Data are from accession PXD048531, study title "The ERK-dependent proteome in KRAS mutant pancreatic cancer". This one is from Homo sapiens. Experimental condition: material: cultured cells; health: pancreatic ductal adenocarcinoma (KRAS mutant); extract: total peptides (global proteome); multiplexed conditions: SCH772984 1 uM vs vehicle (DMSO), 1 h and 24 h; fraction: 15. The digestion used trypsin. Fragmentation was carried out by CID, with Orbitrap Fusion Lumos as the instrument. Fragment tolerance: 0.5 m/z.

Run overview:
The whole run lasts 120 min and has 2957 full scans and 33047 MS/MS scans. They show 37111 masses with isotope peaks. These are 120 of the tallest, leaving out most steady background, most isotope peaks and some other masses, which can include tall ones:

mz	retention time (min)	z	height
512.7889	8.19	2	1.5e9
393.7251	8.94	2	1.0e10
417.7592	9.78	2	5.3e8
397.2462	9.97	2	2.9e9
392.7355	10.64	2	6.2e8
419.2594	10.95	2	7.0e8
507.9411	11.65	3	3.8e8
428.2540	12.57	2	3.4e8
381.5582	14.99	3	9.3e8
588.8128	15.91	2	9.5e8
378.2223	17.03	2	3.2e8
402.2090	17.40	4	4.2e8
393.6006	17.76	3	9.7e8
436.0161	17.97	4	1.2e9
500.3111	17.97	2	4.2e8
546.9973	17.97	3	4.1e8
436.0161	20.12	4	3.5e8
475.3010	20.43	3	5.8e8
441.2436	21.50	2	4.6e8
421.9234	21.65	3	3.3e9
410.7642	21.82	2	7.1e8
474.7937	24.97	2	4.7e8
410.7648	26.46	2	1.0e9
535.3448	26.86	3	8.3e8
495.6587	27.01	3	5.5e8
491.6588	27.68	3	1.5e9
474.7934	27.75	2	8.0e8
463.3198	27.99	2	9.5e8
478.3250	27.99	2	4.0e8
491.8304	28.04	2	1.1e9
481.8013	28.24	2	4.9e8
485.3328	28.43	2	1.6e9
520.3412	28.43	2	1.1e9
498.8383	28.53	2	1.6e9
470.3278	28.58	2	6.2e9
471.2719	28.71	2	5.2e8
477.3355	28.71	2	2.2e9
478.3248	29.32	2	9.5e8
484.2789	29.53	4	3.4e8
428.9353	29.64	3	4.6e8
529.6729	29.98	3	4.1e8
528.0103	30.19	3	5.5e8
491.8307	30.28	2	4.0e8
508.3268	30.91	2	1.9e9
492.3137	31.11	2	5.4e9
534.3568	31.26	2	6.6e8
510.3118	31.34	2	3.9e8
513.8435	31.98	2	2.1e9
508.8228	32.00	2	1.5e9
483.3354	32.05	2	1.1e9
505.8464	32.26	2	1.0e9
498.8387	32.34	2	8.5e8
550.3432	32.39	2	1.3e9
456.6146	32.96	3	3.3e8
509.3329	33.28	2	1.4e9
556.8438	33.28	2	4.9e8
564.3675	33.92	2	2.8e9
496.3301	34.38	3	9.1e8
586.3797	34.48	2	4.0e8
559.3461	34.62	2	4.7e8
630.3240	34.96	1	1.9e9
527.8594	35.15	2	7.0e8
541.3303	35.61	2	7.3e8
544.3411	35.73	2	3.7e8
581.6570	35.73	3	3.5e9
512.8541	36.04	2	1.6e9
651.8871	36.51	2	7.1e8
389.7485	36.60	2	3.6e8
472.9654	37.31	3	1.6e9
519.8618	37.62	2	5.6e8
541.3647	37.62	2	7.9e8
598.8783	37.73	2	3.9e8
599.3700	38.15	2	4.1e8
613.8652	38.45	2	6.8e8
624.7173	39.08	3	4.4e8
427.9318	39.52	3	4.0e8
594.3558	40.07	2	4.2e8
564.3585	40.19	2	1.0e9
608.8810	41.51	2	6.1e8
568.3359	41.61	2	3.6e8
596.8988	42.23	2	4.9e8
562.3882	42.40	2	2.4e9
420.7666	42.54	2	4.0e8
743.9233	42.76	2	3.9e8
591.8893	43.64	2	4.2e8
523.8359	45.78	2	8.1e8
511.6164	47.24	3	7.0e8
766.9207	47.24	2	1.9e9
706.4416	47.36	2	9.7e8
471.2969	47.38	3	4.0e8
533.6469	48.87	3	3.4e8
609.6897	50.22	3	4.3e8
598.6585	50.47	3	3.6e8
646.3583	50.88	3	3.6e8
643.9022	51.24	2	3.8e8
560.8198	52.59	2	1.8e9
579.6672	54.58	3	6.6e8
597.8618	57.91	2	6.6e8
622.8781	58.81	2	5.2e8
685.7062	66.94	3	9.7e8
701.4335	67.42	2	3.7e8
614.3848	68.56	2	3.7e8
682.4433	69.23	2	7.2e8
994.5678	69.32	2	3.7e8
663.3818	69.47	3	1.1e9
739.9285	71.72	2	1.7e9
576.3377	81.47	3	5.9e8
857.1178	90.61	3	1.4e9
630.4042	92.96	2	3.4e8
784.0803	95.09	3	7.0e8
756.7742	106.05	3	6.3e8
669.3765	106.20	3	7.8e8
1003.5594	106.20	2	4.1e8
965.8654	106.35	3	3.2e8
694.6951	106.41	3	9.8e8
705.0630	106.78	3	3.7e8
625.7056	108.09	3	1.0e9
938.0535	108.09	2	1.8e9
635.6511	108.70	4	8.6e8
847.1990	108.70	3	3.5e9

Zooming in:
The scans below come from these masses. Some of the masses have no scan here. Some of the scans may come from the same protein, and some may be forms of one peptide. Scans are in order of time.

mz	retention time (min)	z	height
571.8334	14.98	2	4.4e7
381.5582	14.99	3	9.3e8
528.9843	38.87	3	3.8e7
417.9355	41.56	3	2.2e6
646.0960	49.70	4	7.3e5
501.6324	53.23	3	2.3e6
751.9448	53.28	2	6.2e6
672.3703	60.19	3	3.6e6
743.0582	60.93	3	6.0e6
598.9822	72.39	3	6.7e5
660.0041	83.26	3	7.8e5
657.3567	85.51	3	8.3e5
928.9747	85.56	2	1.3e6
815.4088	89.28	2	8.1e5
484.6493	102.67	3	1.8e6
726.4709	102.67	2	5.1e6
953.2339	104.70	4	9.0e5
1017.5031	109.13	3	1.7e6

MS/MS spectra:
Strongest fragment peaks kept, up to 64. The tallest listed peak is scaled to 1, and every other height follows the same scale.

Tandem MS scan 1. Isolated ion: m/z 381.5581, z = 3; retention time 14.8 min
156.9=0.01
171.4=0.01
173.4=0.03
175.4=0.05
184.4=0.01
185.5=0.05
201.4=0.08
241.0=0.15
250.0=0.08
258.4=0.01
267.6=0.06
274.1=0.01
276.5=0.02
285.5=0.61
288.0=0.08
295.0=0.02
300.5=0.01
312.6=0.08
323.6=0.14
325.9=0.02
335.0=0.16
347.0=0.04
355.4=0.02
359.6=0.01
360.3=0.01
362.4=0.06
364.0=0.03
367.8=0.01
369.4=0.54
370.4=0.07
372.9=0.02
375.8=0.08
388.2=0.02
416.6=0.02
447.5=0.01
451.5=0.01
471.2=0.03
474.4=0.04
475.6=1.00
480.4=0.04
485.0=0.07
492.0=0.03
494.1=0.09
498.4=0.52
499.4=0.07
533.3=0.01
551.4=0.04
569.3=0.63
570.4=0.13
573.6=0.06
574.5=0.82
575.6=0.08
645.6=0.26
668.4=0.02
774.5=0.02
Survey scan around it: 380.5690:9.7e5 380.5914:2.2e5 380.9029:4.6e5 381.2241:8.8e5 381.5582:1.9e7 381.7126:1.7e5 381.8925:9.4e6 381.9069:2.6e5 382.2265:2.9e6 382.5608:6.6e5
Call: (tmtpro)-GLVAEGHR
Estimated confidence: 0.99
Assignments: y(1) 175.4; y(3) 369.4; y(4) 498.4; y(4)²⁺ 250.0; y(5) 569.3; y(5)²⁺ 285.5; y(6)²⁺ 335.0; b(1) 362.4; b(2) 475.6; b(3) 574.5; b(4) 645.6; b(4)²⁺ 323.6; b(5) 774.5; b(7)²⁺ 485.0; y(4)-H2O 480.4; y(4)-H2O²⁺ 241.0; p-H2O³⁺ 375.8; y(3) isotope 370.4; y(4) isotope 499.4; y(5) isotope 570.4; b(3) isotope 575.6

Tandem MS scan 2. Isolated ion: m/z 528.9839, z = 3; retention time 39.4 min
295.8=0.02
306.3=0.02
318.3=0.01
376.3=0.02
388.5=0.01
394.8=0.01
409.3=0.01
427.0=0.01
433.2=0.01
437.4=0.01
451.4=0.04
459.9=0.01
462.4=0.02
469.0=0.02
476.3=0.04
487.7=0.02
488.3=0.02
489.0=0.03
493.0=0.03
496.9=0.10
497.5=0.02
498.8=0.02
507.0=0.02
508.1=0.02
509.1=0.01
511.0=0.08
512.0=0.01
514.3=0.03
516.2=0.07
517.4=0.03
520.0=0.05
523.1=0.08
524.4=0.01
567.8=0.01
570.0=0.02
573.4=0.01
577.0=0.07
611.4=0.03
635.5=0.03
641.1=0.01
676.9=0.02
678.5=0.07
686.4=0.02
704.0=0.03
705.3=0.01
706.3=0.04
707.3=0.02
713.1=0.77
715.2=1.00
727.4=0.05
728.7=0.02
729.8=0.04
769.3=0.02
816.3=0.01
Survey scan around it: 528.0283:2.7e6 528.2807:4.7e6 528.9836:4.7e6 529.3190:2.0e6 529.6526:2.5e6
Call: (tmtpro)-REILGTC(cam)K(tmtpro)
Estimated confidence: 0.90
Assignments: y(1) 451.4; y(2) 611.4

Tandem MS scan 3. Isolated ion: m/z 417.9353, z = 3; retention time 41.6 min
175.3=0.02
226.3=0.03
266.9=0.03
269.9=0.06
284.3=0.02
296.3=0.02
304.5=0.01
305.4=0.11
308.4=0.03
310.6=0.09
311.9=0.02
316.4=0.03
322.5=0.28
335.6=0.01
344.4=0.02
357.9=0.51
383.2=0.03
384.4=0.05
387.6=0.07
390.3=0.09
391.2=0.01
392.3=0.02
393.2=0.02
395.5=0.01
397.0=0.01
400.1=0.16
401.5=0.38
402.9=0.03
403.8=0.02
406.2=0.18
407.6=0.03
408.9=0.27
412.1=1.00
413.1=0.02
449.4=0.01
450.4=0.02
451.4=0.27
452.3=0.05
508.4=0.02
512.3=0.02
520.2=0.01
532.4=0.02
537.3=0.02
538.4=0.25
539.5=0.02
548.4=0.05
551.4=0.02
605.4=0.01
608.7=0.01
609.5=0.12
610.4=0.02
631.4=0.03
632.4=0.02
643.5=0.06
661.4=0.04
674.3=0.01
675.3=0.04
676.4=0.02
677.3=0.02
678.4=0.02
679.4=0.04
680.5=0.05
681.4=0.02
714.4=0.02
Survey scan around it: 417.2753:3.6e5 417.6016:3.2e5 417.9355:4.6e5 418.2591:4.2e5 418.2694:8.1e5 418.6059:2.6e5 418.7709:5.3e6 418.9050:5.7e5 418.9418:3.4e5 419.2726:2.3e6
Call: (tmtpro)-LGAPASK(tmtpro)
Estimated confidence: 0.65
Assignments: y(1) 451.4; y(2) 538.4; y(3) 609.5; y(3)²⁺ 305.4; b(4) 643.5; b(4)²⁺ 322.5; b(5) 714.4; b(5)²⁺ 357.9; b(6)²⁺ 401.5; y(6)-H2O²⁺ 408.9; a(1) 390.3; p-H2O³⁺ 412.1; y(1) isotope 452.3; y(2) isotope 539.5; y(3) isotope 610.4

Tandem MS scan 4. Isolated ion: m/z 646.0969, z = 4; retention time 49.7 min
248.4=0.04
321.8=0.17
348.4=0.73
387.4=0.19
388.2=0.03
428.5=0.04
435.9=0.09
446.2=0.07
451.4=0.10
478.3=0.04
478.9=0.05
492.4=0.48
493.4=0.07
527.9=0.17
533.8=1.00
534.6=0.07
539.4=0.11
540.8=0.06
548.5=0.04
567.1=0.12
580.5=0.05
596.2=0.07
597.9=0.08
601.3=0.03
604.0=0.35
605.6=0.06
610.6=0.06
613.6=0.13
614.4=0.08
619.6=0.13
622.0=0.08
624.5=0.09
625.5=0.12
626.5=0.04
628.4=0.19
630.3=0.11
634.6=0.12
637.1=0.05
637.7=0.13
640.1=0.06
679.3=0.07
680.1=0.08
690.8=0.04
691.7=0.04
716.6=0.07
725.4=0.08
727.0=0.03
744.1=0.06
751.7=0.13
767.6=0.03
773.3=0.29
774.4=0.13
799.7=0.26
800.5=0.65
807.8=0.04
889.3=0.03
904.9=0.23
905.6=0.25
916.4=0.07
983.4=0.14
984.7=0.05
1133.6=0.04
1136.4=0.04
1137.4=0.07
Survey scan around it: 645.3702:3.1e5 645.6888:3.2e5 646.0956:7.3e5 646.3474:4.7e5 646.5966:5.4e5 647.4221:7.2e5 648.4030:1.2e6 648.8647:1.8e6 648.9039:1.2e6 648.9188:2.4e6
Call: (tmtpro)-LSHMPLPPASNPPGTVHSAPNR
Estimated confidence: 0.90
Assignments: y(11)²⁺ 567.1; y(15)²⁺ 751.7; y(16)³⁺ 533.8; y(18)²⁺ 904.9; y(18)³⁺ 604.0; b(3)²⁺ 321.8; b(4) 773.3; b(4)²⁺ 387.4; b(5)²⁺ 435.9; b(6) 983.4; b(6)²⁺ 492.4; b(7)²⁺ 540.8; b(11)²⁺ 725.4; b(4) isotope 774.4

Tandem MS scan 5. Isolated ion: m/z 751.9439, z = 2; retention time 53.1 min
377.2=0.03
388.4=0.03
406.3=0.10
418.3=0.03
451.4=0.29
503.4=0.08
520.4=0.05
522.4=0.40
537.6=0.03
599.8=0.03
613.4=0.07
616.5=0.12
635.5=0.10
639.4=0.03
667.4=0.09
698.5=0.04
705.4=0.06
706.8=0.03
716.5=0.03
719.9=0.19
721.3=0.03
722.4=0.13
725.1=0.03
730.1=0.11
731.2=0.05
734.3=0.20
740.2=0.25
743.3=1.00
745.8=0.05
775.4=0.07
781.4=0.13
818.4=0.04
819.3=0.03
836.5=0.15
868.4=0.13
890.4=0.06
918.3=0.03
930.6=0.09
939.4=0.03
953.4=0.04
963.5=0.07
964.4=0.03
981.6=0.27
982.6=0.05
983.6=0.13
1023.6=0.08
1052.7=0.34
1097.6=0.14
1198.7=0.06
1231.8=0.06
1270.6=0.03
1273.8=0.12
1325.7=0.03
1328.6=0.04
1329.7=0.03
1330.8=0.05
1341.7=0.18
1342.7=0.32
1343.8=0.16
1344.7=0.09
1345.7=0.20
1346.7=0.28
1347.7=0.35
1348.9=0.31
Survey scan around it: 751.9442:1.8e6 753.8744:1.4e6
Call: (tmtpro)-TNFNSIAK(tmtpro)
Estimated confidence: 0.99
Assignments: y(1) 451.4; y(2) 522.4; y(3) 635.5; y(4) 722.4; y(5) 836.5; y(6) 983.6; y(7) 1097.6; b(1) 406.3; b(2) 520.4; b(3) 667.4; b(4) 781.4; b(5) 868.4; b(6) 981.6; b(7) 1052.7; b(2)-NH3 503.4; b(6)-H2O 963.5; a(3) 639.4; p-H2O²⁺ 743.3; b(6)-H2O isotope 964.4; b(6) isotope 982.6

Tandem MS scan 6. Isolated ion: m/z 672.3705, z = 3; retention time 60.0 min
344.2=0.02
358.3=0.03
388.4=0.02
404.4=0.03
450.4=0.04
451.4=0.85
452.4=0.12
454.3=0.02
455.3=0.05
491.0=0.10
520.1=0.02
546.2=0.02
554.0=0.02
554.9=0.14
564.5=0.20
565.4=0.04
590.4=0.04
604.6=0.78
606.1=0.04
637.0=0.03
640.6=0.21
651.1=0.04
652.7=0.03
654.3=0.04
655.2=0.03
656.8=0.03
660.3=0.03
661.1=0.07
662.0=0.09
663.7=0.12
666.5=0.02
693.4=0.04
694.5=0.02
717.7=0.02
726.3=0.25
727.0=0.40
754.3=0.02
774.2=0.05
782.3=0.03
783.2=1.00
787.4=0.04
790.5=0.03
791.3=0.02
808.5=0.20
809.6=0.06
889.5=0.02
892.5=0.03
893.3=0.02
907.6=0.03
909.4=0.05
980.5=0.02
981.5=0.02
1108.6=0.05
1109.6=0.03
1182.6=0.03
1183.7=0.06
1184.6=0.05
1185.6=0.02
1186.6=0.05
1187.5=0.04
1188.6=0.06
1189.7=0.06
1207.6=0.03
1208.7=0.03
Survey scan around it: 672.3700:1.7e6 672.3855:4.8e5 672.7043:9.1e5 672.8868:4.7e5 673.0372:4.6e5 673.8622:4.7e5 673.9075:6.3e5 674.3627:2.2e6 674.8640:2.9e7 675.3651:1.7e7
Call: (tmtpro)-VM(ox)ETQAQVDELK(tmtpro)
Estimated confidence: 0.99
Assignments: y(1) 451.4; y(2) 564.5; y(3) 693.4; y(4) 808.5; y(5) 907.6; b(1) 404.4; b(5) 909.4; b(6) 980.5; b(6)²⁺ 491.0; b(7) 1108.6; b(7)²⁺ 554.9; b(8) 1207.6; b(8)²⁺ 604.6; b(9)²⁺ 662.0; b(10)²⁺ 726.3; b(11)²⁺ 783.2; y(4)-H2O 790.5; b(5)-NH3 892.5; y(1) isotope 452.4; y(2) isotope 565.4; y(3) isotope 694.5; y(4) isotope 809.6; b(5)-NH3 isotope 893.3; b(7) isotope 1109.6; b(8) isotope 1208.7

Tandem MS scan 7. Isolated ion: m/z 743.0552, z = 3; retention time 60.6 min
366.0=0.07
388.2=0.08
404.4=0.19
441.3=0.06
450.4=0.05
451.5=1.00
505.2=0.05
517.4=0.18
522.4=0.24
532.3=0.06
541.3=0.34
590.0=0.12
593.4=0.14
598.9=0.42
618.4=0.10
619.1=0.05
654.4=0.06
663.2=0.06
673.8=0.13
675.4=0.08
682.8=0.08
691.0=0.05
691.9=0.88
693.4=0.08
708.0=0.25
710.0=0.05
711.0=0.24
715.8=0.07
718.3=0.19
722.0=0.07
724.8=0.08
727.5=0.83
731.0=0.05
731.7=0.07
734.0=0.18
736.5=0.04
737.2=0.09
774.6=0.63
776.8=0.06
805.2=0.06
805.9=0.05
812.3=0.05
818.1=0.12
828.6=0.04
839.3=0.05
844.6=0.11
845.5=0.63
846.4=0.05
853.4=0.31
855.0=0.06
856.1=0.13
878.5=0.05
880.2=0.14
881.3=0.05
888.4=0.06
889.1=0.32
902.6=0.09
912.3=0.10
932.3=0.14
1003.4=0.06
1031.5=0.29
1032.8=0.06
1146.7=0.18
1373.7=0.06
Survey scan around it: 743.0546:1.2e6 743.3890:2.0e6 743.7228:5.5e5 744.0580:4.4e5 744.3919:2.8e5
Call: (tmtpro)-VLTGVAGEDAEC(triox)HAAK(tmtpro)
Estimated confidence: 0.90
Assignments: y(1) 451.5; y(2) 522.4; y(3) 593.4; y(4)²⁺ 366.0; y(5)²⁺ 441.3; y(7)²⁺ 541.3; y(8)²⁺ 598.9; y(10)²⁺ 691.9; y(11)²⁺ 727.5; y(12)²⁺ 776.8; y(14)²⁺ 856.1; y(15)²⁺ 912.3; b(1) 404.4; b(2) 517.4; b(3) 618.4; b(4) 675.4; b(5) 774.6; b(6) 845.5; b(7) 902.6; b(8) 1031.5; b(9) 1146.7; b(11)²⁺ 673.8; b(13)²⁺ 818.1; b(14)²⁺ 853.4; b(15)²⁺ 889.1; y(8)-H2O²⁺ 590.0; y(9)-H2O²⁺ 654.4; y(11)-H2O²⁺ 718.3; b(14)-H2O²⁺ 844.6; b(15)-H2O²⁺ 880.2; p-H2O³⁺ 737.2; b(6) isotope 846.4

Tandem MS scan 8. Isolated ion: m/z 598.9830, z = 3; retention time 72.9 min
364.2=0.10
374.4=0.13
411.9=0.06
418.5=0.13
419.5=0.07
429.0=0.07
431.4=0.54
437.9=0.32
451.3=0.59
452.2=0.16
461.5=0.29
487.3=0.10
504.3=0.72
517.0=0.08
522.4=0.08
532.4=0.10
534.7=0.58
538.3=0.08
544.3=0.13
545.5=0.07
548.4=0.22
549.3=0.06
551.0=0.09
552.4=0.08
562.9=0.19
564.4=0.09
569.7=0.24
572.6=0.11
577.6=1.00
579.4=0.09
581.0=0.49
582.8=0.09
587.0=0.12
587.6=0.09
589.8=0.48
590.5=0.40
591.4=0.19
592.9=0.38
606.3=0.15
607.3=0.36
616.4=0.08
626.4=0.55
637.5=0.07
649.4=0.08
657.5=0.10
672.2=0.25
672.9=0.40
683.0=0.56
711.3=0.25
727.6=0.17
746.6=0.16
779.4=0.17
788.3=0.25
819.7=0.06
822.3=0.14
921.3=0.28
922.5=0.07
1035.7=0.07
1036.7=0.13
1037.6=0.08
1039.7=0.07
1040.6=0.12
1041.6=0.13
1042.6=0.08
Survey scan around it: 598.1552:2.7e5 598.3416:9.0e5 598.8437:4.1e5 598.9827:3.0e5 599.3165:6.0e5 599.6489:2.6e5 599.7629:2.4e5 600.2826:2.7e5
Call: (tmtpro)-M(ox)PAC(cam)NIMLLGAQR
Estimated confidence: 0.90
Assignments: y(3) 374.4; y(4) 431.4; y(5) 544.3; y(6) 657.5; y(7) 788.3; y(8)²⁺ 451.3; y(12)²⁺ 672.2; b(6)²⁺ 504.3; b(7)²⁺ 569.7; b(8)²⁺ 626.4; b(9)²⁺ 683.0; b(10)²⁺ 711.3; p-H2O³⁺ 592.9

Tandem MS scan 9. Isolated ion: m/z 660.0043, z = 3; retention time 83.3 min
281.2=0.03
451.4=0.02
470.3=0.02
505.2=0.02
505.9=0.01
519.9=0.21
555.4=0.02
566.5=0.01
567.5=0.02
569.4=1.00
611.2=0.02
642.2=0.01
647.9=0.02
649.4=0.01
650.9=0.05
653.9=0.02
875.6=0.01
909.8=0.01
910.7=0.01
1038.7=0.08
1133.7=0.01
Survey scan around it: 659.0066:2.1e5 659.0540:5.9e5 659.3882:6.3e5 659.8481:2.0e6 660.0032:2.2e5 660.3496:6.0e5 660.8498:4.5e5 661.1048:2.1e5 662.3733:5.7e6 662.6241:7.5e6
Call: (tmtpro)-YLEM(ox)IYSM(ox)C(cam)K(tmtpro)
Estimated confidence: 0.90
Assignments: y(5)²⁺ 505.2; b(6) 1133.7

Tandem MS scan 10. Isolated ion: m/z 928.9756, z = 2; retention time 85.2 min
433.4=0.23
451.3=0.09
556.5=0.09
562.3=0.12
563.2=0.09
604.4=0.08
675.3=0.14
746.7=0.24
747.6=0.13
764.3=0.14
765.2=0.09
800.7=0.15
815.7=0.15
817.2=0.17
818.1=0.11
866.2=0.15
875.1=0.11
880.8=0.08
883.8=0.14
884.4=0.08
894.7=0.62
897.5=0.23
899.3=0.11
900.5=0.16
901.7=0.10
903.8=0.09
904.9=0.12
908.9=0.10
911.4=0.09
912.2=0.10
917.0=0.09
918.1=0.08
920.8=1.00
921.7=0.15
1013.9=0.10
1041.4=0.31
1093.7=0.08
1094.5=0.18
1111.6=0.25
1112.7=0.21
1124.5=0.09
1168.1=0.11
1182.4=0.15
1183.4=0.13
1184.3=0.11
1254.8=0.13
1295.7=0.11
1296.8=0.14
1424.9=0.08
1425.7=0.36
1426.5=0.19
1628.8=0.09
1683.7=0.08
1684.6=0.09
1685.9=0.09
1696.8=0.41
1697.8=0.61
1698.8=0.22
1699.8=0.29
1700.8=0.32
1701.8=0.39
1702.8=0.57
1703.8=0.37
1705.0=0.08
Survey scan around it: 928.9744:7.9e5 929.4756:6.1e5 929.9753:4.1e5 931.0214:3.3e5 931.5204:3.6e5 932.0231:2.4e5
Call: (tmtpro)-QGNC(cam)YLAALNC(cam)LR
Estimated confidence: 0.99
Assignments: y(4) 562.3; y(5) 675.3; y(7) 817.2; y(12) 1424.9; b(1) 433.4; b(3) 604.4; b(4) 764.3; b(7) 1111.6; b(9) 1295.7; b(7)-NH3 1094.5; y(7) isotope 818.1; b(7) isotope 1112.7

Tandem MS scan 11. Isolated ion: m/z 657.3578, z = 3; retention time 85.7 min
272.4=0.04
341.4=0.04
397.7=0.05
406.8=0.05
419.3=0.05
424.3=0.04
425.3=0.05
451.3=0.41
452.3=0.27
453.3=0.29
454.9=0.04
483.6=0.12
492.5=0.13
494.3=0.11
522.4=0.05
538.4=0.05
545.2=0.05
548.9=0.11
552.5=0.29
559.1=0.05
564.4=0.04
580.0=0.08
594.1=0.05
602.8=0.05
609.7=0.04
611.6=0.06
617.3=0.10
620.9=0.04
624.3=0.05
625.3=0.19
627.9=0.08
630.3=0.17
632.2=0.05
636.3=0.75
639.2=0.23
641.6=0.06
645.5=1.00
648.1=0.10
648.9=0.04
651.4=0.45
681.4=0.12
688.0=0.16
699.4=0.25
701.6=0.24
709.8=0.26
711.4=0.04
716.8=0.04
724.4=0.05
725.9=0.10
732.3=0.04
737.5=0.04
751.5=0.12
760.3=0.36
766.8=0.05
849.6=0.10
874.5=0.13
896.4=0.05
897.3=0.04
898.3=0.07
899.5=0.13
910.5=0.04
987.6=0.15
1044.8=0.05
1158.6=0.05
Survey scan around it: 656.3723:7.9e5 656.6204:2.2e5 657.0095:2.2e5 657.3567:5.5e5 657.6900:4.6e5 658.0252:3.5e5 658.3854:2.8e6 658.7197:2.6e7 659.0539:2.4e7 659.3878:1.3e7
Call: (tmtpro)-GDFSYIGNLM(ox)TK(tmtpro)
Estimated confidence: 0.99
Assignments: y(1) 451.3; y(2) 552.5; y(3) 699.4; y(4)²⁺ 406.8; y(6)²⁺ 492.5; y(7)²⁺ 548.9; y(8)²⁺ 630.3; b(3) 624.3; b(4) 711.4; b(5) 874.5; b(6) 987.6; b(6)²⁺ 494.3; b(8) 1158.6; b(8)²⁺ 580.0; b(9)²⁺ 636.3; b(10)²⁺ 709.8; b(11)²⁺ 760.3; y(3)-H2O 681.4; b(11)-H2O²⁺ 751.5; p-H2O³⁺ 651.4

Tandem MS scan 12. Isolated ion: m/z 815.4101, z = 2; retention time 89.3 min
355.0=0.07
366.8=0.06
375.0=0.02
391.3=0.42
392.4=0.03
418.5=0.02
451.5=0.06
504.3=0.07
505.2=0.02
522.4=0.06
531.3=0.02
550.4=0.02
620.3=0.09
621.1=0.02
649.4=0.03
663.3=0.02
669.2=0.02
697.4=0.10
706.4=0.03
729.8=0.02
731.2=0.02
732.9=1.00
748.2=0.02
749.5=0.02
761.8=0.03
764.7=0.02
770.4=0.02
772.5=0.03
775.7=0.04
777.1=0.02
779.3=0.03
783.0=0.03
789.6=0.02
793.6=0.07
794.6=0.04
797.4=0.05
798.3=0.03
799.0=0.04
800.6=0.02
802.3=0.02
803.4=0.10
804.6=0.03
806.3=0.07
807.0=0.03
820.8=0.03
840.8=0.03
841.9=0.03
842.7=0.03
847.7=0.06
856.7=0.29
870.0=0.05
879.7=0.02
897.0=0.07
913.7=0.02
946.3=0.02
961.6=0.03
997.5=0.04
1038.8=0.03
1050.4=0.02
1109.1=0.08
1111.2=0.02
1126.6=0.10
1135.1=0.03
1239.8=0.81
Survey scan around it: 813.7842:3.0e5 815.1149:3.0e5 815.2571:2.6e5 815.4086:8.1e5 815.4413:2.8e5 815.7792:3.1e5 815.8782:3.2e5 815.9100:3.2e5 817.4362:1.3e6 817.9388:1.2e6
Call: (tmtpro)-SGTIC(cam)SSELPGAF
Estimated confidence: 0.99
Assignments: y(4) 391.3; y(5) 504.3; b(3) 550.4; b(4) 663.3; b(7) 997.5; b(8) 1126.6; b(9) 1239.8; a(3) 522.4; y(5) isotope 505.2

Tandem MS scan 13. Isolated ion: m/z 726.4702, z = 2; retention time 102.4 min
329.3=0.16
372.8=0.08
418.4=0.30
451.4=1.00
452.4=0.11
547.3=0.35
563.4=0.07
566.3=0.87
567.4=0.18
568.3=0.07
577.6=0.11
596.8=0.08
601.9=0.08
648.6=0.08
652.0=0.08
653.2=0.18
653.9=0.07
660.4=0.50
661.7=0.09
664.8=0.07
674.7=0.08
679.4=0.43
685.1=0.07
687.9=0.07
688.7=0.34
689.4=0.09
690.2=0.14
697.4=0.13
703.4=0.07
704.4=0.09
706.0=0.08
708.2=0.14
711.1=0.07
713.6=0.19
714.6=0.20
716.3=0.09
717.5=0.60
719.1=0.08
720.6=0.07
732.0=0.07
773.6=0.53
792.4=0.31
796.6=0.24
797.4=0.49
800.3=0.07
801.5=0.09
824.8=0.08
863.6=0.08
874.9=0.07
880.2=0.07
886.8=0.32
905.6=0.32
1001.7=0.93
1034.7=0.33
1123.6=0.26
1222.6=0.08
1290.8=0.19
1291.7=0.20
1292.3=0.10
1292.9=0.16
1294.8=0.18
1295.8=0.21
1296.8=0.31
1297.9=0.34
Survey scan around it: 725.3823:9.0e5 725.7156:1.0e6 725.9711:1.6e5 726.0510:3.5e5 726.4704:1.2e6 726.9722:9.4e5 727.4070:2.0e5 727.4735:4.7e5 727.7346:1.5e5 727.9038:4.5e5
Call: (tmtpro)-LELLIDK(tmtpro)
Estimated confidence: 0.99
Assignments: y(1) 451.4; y(2) 566.3; y(3) 679.4; y(4) 792.4; y(5) 905.6; y(6) 1034.7; b(1) 418.4; b(2) 547.3; b(3) 660.4; b(4) 773.6; b(6) 1001.7; p-H2O²⁺ 717.5; y(1) isotope 452.4; y(2) isotope 567.4

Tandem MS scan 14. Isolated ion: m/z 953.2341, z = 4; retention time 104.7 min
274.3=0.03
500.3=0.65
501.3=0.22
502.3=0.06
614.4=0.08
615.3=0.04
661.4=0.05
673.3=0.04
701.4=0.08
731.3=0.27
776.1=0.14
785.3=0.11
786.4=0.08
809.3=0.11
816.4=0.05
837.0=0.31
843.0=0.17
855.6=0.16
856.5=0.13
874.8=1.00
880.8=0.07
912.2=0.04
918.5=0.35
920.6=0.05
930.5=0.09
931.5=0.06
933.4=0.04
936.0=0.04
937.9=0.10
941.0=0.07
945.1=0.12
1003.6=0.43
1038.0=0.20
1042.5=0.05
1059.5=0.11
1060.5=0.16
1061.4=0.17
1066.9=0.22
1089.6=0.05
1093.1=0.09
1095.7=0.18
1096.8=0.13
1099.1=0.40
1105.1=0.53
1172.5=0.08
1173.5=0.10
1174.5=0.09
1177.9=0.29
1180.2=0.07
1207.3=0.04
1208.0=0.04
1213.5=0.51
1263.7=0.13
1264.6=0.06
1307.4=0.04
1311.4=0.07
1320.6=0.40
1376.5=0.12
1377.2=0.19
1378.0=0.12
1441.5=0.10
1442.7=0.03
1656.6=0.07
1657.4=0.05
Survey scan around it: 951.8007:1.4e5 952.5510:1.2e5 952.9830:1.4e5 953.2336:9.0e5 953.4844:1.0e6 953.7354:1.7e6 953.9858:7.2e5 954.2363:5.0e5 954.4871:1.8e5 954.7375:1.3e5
Call: (tmtpro)-LQDPK(tmtpro)DDEC(cam)PVVNAYATLIENDSNPEVR
Estimated confidence: 0.90
Assignments: y(2) 274.3; y(4) 500.3; y(5) 614.4; y(6) 701.4; y(7) 816.4; y(8) 930.5; y(9) 1059.5; y(10) 1172.5; b(3) 661.4; b(9)²⁺ 855.6; b(13)²⁺ 1060.5; b(14)²⁺ 1095.7; b(19)²⁺ 1376.5; y(4) isotope 501.3; y(5) isotope 615.3; y(8) isotope 931.5

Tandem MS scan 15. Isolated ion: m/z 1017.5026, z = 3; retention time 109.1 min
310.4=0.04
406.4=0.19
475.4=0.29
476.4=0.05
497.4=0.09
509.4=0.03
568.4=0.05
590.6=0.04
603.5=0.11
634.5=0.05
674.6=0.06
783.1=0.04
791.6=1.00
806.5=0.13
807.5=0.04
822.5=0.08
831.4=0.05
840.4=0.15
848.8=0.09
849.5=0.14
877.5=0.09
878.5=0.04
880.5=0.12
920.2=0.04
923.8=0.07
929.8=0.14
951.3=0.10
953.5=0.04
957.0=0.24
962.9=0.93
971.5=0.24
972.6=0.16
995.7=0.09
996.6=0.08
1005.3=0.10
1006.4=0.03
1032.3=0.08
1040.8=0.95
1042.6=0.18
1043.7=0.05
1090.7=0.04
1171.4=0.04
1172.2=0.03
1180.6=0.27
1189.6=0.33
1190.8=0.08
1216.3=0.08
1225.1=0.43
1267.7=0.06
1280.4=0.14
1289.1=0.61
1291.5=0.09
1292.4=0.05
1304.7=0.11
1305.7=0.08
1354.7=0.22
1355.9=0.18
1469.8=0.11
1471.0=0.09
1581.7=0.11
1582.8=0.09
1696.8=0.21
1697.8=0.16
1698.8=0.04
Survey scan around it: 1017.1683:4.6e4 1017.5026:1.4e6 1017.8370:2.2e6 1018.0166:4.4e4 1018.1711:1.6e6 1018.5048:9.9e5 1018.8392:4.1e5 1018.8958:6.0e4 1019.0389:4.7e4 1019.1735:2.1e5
Call: (tmtpro)-TPSTMENDSSNLDPSQAPSLAQPLVF
Estimated confidence: 0.99
Assignments: y(4) 475.4; y(5) 603.5; y(6) 674.6; y(9) 971.5; y(10) 1042.6; y(14) 1469.8; b(1) 406.4; b(5) 822.5; b(6) 951.3; b(8) 1180.6; b(9) 1267.7; b(12) 1581.7; b(12)²⁺ 791.6; b(13)²⁺ 848.8; b(16)²⁺ 1005.3; b(17)²⁺ 1040.8; b(21)²⁺ 1225.1; y(9)-H2O 953.5; y(13) or b(10) 1354.7; b(13) or y(16) 1696.8; y(4) isotope 476.4; y(9) isotope 972.6; y(10) isotope 1043.7; y(14) isotope 1471.0

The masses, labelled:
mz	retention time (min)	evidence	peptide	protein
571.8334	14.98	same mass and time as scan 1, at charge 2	(tmtpro)-GLVAEGHR	VCL
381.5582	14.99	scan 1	(tmtpro)-GLVAEGHR	VCL
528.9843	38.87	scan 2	(tmtpro)-REILGTC(cam)K(tmtpro)	VCL
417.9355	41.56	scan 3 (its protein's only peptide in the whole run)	(tmtpro)-LGAPASK(tmtpro) (uncertain)	CHI3L1 (or a close relative), if the peptide is right (rests on one peptide)
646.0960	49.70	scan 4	(tmtpro)-LSHMPLPPASNPPGTVHSAPNR	BCL9L
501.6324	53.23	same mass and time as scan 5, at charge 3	(tmtpro)-TNFNSIAK(tmtpro)	ABHD11
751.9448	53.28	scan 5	(tmtpro)-TNFNSIAK(tmtpro)	ABHD11
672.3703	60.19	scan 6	(tmtpro)-VM(ox)ETQAQVDELK(tmtpro)	VAMP7
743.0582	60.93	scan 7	(tmtpro)-VLTGVAGEDAEC(triox)HAAK(tmtpro)	IPO7
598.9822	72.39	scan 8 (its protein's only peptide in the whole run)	(tmtpro)-M(ox)PAC(cam)NIMLLGAQR	PRPF31 (rests on one peptide)
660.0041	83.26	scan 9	(tmtpro)-YLEM(ox)IYSM(ox)C(cam)K(tmtpro)	IPO7
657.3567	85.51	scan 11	(tmtpro)-GDFSYIGNLM(ox)TK(tmtpro)	NCAPG
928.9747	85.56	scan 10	(tmtpro)-QGNC(cam)YLAALNC(cam)LR	NUP160
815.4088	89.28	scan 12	(tmtpro)-SGTIC(cam)SSELPGAF	CAPNS1
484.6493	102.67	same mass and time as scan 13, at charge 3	(tmtpro)-LELLIDK(tmtpro)	VAMP7
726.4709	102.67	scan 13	(tmtpro)-LELLIDK(tmtpro)	VAMP7
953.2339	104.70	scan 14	(tmtpro)-LQDPK(tmtpro)DDEC(cam)PVVNAYATLIENDSNPEVR	NCAPG
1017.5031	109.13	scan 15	(tmtpro)-TPSTMENDSSNLDPSQAPSLAQPLVF	UBAP2L

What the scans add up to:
- Scans 1 and 2: 2 peptides of Vinculin (VCL, P18206). These scans cover residues 319-326 and 521-528 of its 1134 residues.
- Scans 6 and 13: 2 peptides of Vesicle-associated membrane protein 7 (VAMP7, P51809). These scans cover residues 126-137 and 154-160 of its 220 residues.
- Scans 7 and 9: 2 peptides of Importin-7 (IPO7, O95373). These scans cover residues 714-723 and 725-740 of its 1038 residues.
- Scans 11 and 14: 2 peptides of Condensin complex subunit 3 (NCAPG, Q9BPX3). These scans cover residues 169-196 and 387-398 of its 1015 residues.